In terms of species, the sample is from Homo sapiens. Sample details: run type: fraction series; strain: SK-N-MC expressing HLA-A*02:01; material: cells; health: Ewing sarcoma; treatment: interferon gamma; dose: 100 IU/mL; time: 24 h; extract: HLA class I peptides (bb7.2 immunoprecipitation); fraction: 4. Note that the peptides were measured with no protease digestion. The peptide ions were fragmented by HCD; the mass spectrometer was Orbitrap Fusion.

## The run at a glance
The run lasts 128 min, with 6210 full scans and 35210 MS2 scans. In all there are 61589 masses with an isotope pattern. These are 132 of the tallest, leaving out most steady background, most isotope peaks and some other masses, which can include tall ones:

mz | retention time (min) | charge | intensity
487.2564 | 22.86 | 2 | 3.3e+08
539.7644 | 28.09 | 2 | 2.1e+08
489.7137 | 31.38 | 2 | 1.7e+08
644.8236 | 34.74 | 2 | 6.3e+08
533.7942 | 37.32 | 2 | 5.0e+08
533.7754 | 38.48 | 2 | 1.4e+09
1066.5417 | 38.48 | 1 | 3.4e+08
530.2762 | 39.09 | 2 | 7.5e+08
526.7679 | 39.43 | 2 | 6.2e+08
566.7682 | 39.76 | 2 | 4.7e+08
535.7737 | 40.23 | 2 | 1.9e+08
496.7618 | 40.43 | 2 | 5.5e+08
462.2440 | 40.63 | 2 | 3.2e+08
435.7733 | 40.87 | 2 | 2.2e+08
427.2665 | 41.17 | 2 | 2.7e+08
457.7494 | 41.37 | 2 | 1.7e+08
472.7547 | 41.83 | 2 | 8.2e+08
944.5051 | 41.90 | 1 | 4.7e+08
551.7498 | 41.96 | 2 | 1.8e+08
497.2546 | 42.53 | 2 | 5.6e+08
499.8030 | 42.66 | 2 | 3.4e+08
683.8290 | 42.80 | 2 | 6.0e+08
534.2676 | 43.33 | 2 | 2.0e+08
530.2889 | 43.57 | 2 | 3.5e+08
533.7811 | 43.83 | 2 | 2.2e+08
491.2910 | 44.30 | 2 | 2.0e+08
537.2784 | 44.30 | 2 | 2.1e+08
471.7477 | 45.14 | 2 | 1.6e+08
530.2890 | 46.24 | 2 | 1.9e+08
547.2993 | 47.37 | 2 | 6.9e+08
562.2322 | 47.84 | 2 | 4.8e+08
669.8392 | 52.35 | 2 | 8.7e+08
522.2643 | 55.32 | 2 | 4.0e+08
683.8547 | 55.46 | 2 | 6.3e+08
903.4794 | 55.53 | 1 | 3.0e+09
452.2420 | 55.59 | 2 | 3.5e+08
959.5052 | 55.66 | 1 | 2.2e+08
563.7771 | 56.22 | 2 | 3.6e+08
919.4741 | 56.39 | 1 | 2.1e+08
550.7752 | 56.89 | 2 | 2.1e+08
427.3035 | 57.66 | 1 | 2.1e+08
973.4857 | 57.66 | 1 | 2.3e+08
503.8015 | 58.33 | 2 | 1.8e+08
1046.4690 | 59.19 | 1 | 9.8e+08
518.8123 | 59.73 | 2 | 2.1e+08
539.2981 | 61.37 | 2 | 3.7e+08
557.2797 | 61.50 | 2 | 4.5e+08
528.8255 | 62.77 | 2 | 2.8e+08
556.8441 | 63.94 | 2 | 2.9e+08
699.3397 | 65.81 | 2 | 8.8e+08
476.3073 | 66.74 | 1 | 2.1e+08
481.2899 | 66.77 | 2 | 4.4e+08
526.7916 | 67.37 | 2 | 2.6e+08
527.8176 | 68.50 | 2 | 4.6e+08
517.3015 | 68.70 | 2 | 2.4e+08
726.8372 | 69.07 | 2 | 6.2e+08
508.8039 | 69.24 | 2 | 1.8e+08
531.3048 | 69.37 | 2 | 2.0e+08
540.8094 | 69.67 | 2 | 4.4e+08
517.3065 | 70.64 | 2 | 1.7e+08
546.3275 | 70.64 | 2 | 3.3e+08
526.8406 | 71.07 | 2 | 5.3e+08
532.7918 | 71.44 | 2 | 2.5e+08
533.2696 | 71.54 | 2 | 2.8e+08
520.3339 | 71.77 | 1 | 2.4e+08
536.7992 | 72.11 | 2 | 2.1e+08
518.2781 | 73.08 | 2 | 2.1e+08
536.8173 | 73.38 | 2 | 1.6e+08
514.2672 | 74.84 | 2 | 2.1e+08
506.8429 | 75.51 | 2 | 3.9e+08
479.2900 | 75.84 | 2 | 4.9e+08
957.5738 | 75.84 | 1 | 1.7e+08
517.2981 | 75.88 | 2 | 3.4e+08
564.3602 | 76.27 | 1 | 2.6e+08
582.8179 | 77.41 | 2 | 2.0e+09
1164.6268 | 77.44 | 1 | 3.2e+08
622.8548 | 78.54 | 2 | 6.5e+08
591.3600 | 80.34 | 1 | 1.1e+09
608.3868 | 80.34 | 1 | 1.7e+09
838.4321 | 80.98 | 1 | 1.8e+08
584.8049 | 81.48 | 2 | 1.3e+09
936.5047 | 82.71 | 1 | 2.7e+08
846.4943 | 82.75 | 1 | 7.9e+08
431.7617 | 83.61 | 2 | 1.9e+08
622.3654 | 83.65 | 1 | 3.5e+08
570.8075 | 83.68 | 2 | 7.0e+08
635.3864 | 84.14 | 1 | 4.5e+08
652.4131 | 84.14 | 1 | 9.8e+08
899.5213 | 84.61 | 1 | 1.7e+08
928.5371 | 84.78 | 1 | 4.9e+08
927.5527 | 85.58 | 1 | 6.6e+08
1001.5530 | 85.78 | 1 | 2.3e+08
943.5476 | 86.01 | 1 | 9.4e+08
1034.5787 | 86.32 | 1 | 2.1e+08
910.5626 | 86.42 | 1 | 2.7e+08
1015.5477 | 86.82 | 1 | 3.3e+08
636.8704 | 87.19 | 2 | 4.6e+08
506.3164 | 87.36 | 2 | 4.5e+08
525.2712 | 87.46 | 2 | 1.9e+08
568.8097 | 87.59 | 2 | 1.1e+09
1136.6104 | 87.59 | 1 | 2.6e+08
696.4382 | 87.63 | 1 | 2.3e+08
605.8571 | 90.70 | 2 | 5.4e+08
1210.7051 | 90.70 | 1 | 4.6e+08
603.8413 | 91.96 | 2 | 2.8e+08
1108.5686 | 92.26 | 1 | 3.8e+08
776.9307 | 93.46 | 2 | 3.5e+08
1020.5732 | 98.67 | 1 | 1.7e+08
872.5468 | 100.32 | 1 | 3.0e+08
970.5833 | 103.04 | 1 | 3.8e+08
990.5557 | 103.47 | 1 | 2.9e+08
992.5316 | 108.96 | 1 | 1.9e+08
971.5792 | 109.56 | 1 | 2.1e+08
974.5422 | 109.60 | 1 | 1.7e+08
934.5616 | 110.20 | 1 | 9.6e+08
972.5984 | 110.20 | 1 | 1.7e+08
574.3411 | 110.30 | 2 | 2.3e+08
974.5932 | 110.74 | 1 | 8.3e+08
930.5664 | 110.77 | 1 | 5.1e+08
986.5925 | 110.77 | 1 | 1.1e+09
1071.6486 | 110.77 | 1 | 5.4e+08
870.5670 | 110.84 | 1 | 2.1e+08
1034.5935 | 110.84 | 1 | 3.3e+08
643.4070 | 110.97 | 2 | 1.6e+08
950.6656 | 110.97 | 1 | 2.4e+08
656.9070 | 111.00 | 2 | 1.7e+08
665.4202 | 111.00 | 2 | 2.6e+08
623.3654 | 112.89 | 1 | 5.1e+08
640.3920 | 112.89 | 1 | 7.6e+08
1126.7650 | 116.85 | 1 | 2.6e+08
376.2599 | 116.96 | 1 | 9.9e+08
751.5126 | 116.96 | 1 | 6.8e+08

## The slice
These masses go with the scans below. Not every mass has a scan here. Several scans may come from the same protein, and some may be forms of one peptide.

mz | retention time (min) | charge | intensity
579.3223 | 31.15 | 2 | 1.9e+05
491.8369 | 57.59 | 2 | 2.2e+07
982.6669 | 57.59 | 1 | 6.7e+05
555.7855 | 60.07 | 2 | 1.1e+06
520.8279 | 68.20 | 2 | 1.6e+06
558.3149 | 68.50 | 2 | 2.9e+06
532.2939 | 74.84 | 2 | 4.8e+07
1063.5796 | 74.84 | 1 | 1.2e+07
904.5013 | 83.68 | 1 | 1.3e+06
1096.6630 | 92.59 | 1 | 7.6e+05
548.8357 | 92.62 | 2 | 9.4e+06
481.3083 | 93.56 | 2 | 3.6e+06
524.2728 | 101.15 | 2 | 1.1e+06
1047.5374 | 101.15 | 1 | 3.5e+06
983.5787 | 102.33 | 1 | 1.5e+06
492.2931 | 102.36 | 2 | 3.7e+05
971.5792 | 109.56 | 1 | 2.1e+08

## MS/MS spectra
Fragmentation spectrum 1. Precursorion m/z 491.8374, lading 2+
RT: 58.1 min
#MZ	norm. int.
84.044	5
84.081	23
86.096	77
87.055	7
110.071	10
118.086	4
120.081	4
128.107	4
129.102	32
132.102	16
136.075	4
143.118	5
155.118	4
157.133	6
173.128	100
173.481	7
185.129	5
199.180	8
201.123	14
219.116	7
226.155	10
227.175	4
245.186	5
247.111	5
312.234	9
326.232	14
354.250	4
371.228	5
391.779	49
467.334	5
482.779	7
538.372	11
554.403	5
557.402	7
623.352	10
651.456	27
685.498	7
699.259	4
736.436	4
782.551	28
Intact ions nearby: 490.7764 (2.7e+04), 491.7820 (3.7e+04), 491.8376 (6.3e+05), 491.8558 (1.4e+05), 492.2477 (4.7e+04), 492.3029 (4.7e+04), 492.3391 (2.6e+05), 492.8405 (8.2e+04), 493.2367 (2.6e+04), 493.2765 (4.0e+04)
Explained peaks: [(173.128, "a2"), (86.096, "Imm-L/I"), (391.779, "y7^2"), (782.551, "y7"), (651.456, "internal PKKLAL"), (84.081, "Imm-K-17"), (132.102, "y1"), (201.123, "b2"), (538.372, "internal PKKLA"), (226.155, "internal PK"), (685.498, "y6"), (557.402, "y5"), (157.133, "internal LA-28"), (245.186, "y2"), (185.129, "internal LA"), (467.334, "internal LPKK"), (354.250, "internal PKK"), (227.175, "y2-18")]
Likeliest peptide: SLPKKLALL
Estimated probability: 90%

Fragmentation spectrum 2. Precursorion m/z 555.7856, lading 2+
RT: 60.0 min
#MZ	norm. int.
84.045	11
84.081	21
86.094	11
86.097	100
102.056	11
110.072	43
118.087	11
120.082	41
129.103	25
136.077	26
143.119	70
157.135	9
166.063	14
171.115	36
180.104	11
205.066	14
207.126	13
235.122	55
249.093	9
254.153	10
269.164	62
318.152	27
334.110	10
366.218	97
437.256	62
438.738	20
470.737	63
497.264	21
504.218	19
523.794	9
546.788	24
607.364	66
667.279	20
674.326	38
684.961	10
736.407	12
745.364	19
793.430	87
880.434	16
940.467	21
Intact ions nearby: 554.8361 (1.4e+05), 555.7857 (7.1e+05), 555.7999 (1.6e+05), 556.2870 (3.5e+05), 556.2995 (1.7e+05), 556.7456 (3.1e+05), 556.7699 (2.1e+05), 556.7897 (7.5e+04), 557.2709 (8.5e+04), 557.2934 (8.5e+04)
Explained peaks: [(86.097, "Imm-L/I"), (366.218, "y3"), (793.430, "y8"), (143.119, "a2"), (607.364, "y6"), (470.737, "y9^2"), (269.164, "y2"), (437.256, "y4"), (235.122, "internal PH"), (110.072, "Imm-H"), (674.326, "b7"), (171.115, "b2"), (318.152, "b3"), (546.788, "parent-18^2"), (940.467, "y9"), (438.738, "y9-64^2"), (504.218, "b5"), (745.364, "b8"), (205.066, "internal M[Oxidation]G"), (207.126, "internal PH-28"), (736.407, "y7"), (84.045, "Imm-E-18"), (102.056, "Imm-E"), (334.110, "internal M[Oxidation]GE"), (254.153, "b3-64"), (523.794, "parent-64^2")]
Likeliest peptide: GLM[Oxidation]GEGLAPHL
Estimated probability: 99%
Protein: Importin-4 (IPO4, Q8TEX9)

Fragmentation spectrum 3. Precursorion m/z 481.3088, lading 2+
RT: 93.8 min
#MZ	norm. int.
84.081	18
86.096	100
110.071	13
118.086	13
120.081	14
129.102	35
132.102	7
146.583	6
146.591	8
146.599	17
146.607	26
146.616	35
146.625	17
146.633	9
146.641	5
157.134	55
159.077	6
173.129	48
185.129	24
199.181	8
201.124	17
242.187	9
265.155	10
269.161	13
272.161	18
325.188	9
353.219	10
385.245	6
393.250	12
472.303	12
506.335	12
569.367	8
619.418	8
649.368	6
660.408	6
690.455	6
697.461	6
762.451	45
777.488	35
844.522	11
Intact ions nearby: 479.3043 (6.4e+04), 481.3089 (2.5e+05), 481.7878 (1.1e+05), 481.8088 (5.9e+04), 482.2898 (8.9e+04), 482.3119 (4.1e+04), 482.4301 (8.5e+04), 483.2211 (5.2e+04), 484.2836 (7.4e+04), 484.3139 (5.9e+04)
Explained peaks: [(86.096, "Imm-L/I"), (157.134, "a2"), (173.129, "internal LS-28"), (777.488, "y7"), (185.129, "b2"), (272.161, "b3"), (84.081, "Imm-K-17"), (201.124, "internal LS"), (120.081, "Imm-F"), (118.086, "y1"), (506.335, "y4"), (472.303, "parent-18^2"), (393.250, "y3"), (844.522, "b8"), (265.155, "y2"), (325.188, "b4-18"), (242.187, "internal LK"), (619.418, "y5"), (569.367, "b6"), (690.455, "y6"), (385.245, "internal LSAL"), (159.077, "internal SA"), (697.461, "b7")]
Likeliest peptide: ALSALLKFV
Estimated probability: 99%
Protein: Nucleolar complex protein 4 homolog (NOC4L, Q9BVI4)

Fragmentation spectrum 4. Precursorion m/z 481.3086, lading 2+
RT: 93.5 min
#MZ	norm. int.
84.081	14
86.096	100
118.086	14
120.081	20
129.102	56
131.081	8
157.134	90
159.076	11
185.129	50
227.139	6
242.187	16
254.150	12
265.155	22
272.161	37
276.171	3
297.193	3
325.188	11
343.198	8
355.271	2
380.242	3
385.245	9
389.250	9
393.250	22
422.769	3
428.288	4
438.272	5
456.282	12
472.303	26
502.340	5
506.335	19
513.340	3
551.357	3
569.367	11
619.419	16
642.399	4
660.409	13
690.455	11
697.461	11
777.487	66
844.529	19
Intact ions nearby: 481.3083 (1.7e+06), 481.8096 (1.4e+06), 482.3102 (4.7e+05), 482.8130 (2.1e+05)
The same precursor as scan 3 and at about the same time. The peaks in common include that scan's b8, y1, y2, y3, y4, y5, y6 and y7.
Explained peaks: [(86.096, "Imm-L/I"), (157.134, "a2"), (777.487, "y7"), (185.129, "b2"), (272.161, "b3"), (472.303, "parent-18^2"), (265.155, "y2"), (393.250, "y3"), (120.081, "Imm-F"), (506.335, "y4"), (844.529, "b8"), (242.187, "internal LK"), (619.419, "y5"), (84.081, "Imm-K-17"), (118.086, "y1"), (254.150, "b3-18"), (456.282, "b5"), (325.188, "b4-18"), (159.076, "internal SA"), (690.455, "y6"), (569.367, "b6"), (697.461, "b7"), (385.245, "internal LSAL"), (389.250, "y7^2"), (131.081, "internal SA-28"), (343.198, "b4"), (502.340, "internal LLKF"), (438.272, "b5-18"), (428.288, "a5"), (551.357, "b6-18"), (380.242, "y7-18^2"), (276.171, "internal KF"), (422.769, "b8^2"), (355.271, "internal LLK")]
Likeliest peptide: ALSALLKFV
Estimated probability: 99%
Protein: Nucleolar complex protein 4 homolog (NOC4L, Q9BVI4)

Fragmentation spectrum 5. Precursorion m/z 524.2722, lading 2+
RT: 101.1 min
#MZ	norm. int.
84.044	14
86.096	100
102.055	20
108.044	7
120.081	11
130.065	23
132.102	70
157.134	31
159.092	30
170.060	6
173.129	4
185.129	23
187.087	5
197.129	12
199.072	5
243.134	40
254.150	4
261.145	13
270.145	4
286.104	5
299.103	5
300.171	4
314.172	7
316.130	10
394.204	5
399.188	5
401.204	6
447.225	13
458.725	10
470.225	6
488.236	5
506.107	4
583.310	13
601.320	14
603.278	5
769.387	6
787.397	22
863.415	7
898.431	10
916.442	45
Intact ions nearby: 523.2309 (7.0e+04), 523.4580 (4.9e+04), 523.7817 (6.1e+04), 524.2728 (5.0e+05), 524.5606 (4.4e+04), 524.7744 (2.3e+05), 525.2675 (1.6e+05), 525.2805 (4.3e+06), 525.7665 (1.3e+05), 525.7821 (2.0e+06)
Explained peaks: [(86.096, "Imm-L/I"), (132.102, "y1"), (916.442, "b8"), (243.134, "y2-18"), (157.134, "a2"), (159.092, "Imm-W"), (185.129, "b2"), (787.397, "b7"), (102.055, "Imm-E"), (601.320, "b6"), (84.044, "Imm-E-18"), (583.310, "b6-18"), (261.145, "y2"), (447.225, "y3"), (316.130, "internal WE"), (898.431, "b8-18"), (314.172, "b3"), (863.415, "y7"), (769.387, "b7-18"), (401.204, "b4"), (470.225, "b5-18"), (488.236, "b5"), (300.171, "internal LW")]
Likeliest peptide: ALESSLWEL
Estimated probability: 99%
Protein: Nucleolar complex protein 4 homolog (NOC4L, Q9BVI4)

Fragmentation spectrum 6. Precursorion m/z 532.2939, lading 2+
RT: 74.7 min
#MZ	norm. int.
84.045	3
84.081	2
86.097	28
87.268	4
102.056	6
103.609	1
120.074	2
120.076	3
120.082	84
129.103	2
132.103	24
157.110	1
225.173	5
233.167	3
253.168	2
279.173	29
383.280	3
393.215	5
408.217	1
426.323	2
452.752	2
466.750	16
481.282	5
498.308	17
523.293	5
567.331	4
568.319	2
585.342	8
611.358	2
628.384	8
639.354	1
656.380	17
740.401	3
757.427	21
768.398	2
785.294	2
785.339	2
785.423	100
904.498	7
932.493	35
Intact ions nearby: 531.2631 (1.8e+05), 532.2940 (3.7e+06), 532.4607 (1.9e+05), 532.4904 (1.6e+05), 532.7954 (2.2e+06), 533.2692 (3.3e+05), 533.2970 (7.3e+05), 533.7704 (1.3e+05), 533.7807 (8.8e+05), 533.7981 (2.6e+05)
Explained peaks: [(785.423, "b7"), (120.082, "Imm-F"), (932.493, "b8"), (279.173, "y2"), (86.097, "Imm-L/I"), (132.103, "y1"), (757.427, "a7"), (498.308, "b4"), (656.380, "b6"), (466.750, "b8^2"), (585.342, "b5"), (628.384, "a6"), (904.498, "a8"), (102.056, "Imm-E"), (523.293, "parent-18^2"), (481.282, "b4-17"), (393.215, "b7^2"), (567.331, "b5-18"), (84.045, "Imm-E-18"), (383.280, "b3"), (253.168, "b2-17"), (768.398, "b7-17"), (568.319, "b5-17"), (639.354, "b6-17"), (408.217, "y3")]
Likeliest peptide: RILDSAEFI
Estimated probability: 99%
Protein: General transcription factor II-I (GTF2I, P78347)

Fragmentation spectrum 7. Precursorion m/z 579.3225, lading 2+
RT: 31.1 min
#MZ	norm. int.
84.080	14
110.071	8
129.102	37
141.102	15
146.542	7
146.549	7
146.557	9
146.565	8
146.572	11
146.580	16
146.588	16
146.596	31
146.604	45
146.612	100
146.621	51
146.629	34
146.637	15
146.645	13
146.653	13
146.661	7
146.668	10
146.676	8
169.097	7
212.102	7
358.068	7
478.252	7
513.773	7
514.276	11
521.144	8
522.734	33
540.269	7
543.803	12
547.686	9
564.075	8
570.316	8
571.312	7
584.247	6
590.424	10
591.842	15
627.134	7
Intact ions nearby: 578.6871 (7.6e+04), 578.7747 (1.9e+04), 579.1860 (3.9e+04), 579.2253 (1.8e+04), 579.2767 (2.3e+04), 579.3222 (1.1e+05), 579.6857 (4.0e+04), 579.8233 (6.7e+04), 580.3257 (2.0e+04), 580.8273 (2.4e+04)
Explained peaks: none
Likeliest peptide: not identified

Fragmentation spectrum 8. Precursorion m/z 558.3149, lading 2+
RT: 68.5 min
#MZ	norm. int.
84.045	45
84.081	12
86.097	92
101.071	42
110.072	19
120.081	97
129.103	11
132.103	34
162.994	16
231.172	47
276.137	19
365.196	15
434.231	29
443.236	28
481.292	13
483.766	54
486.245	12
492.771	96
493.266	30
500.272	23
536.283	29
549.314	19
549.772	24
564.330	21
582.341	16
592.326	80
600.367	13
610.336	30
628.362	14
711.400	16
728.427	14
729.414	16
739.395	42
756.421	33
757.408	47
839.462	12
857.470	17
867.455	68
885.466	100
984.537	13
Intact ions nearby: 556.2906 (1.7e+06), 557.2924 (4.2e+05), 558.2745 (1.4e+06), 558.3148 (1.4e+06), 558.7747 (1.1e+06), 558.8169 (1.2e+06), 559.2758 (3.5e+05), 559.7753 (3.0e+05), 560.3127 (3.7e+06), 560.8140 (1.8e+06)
Explained peaks: [(885.466, "b7"), (120.081, "Imm-F"), (492.771, "b8^2"), (86.097, "Imm-L/I"), (592.326, "b5-18"), (867.455, "b7-18"), (483.766, "b8-18^2"), (231.172, "y2"), (757.408, "b6"), (84.045, "Imm-E-18"), (739.395, "b6-18"), (101.071, "Imm-Q"), (132.103, "y1"), (756.421, "internal PRQVFQ"), (610.336, "b5"), (434.231, "b7-18^2"), (443.236, "b7^2"), (549.314, "parent-18^2"), (276.137, "internal FQ"), (857.470, "a7"), (582.341, "a5"), (729.414, "a6"), (365.196, "b3-18"), (628.362, "internal PRQVF"), (984.537, "b8"), (481.292, "internal PRQV")]
Likeliest peptide: EPRQVFQVL
Estimated probability: 90%
Protein: Protocadherin Fat 4 (FAT4, Q6V0I7)

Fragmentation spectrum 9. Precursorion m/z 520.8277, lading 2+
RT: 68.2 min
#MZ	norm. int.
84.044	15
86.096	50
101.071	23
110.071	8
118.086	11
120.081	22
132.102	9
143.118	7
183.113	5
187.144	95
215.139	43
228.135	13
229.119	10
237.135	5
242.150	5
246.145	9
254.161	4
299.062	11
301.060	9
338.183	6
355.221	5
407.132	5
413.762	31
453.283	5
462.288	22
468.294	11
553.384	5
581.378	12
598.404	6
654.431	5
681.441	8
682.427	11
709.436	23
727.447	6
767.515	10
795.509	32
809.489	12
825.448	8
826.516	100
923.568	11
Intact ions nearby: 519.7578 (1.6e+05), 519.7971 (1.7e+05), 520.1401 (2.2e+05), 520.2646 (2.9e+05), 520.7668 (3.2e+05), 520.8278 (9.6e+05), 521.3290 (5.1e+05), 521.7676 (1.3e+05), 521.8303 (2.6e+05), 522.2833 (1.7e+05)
Explained peaks: [(826.516, "y7"), (187.144, "a2"), (86.096, "Imm-L/I"), (215.139, "b2"), (795.509, "b7"), (413.762, "y7^2"), (709.436, "internal PRTILQ"), (101.071, "Imm-Q"), (462.288, "b8^2"), (84.044, "Imm-Q-17"), (228.135, "y2-18"), (581.378, "internal PRTIL"), (809.489, "y7-17"), (923.568, "b8"), (682.427, "b6"), (468.294, "b4"), (118.086, "y1"), (767.515, "a7"), (229.119, "y2-17"), (246.145, "y2"), (453.283, "b8-18^2"), (242.150, "internal LQ"), (654.431, "a6"), (254.161, "internal PR")]
Likeliest peptide: TLPRTILQV
Estimated probability: 98%
Protein: Protocadherin Fat 4 (FAT4, Q6V0I7)

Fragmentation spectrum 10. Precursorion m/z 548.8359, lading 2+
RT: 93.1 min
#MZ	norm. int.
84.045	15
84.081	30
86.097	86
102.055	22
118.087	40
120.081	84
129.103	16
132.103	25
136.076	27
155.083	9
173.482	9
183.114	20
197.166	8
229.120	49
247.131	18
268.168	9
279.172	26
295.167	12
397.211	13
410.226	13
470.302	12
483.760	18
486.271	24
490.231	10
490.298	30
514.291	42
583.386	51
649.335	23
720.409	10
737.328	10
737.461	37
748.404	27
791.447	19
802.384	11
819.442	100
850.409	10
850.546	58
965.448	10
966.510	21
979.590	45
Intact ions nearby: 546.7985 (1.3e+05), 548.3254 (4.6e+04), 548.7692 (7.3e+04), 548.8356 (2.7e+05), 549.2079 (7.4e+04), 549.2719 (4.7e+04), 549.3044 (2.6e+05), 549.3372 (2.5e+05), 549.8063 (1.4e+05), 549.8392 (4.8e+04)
Explained peaks: [(86.097, "Imm-L/I"), (850.546, "b8"), (583.386, "b5"), (229.120, "y2-18"), (979.590, "b9"), (514.291, "y5"), (118.087, "y1"), (737.461, "b7"), (84.081, "Imm-K-17"), (490.298, "b9^2"), (102.055, "Imm-E"), (247.131, "y2"), (84.045, "Imm-E-18"), (397.211, "internal PGLE"), (470.302, "b4"), (155.083, "internal PG"), (268.168, "internal IPG")]
Likeliest peptide: KLLDIPGLEV
Estimated probability: 99%
Protein: Phosphopantothenoylcysteine decarboxylase (PPCDC, Q96CD2)
Another precursor seems to contribute: RLTDYVAFL/2 at m/z 549.30, with y1 132.103, y2 279.172, b4 486.271, b5 649.335, b6 748.404, b7 819.442, b8 966.510

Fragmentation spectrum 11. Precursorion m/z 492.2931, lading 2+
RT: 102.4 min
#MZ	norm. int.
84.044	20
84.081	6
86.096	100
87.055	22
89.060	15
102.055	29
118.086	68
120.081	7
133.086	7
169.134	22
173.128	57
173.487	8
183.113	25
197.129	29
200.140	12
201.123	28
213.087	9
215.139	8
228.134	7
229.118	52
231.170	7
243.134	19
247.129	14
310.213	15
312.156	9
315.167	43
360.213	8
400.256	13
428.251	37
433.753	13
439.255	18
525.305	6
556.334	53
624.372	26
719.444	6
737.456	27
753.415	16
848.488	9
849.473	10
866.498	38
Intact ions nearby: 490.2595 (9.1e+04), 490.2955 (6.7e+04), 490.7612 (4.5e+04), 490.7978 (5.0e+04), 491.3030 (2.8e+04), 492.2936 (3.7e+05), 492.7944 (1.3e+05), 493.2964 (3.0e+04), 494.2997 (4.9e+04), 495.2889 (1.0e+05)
Explained peaks: [(86.096, "Imm-L/I"), (118.086, "y1"), (173.128, "a2"), (556.334, "y5"), (229.118, "y2-18"), (315.167, "b3"), (866.498, "b8"), (428.251, "b4"), (102.055, "Imm-E"), (197.129, "internal PV"), (201.123, "b2"), (737.456, "b7"), (624.372, "b6"), (183.113, "b2-18"), (87.055, "Imm-N"), (169.134, "internal PV-28"), (84.044, "Imm-E-18"), (243.134, "internal LE"), (439.255, "internal PVLE"), (310.213, "internal LPV"), (247.129, "y2"), (400.256, "a4"), (200.140, "internal LN-28"), (849.473, "b8-17"), (848.488, "b8-18"), (215.139, "internal LE-28"), (360.213, "y3"), (228.134, "internal LN"), (719.444, "b7-18"), (525.305, "b5")]
Likeliest peptide: SLNLPVLEV
Estimated probability: 99%
Protein: B-cell lymphoma/leukemia 10 (BCL10, O95999)

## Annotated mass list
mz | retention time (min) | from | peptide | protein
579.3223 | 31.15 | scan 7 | no label | -
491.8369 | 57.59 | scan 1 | SLPKKLALL | -
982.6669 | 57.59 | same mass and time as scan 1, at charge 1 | SLPKKLALL | -
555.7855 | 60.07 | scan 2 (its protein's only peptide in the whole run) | GLM[Oxidation]GEGLAPHL | IPO4 (rests on one peptide)
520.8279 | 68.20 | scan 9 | TLPRTILQV | FAT4
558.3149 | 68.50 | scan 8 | EPRQVFQVL | FAT4
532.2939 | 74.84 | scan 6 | RILDSAEFI | GTF2I
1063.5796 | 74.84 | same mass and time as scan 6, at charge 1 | RILDSAEFI | GTF2I
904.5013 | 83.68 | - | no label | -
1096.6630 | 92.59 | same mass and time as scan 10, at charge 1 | KLLDIPGLEV | PPCDC
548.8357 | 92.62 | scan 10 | KLLDIPGLEV | PPCDC
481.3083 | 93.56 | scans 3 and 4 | ALSALLKFV | NOC4L
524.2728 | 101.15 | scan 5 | ALESSLWEL | NOC4L
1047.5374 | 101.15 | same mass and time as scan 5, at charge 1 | ALESSLWEL | NOC4L
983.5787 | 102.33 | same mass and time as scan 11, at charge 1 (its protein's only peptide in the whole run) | SLNLPVLEV | BCL10 (rests on one peptide)
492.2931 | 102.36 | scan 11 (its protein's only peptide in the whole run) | SLNLPVLEV | BCL10 (rests on one peptide)
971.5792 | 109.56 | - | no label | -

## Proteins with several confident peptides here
- Scans 3, 4 and 5: 2 peptides of Nucleolar complex protein 4 homolog (NOC4L, Q9BVI4). These scans cover residues 118-126 and 430-438 of its 516 residues.
- Scans 8 and 9: 2 peptides of Protocadherin Fat 4 (FAT4, Q6V0I7). These scans cover residues 44-52 and 2274-2282 of its 4981 residues.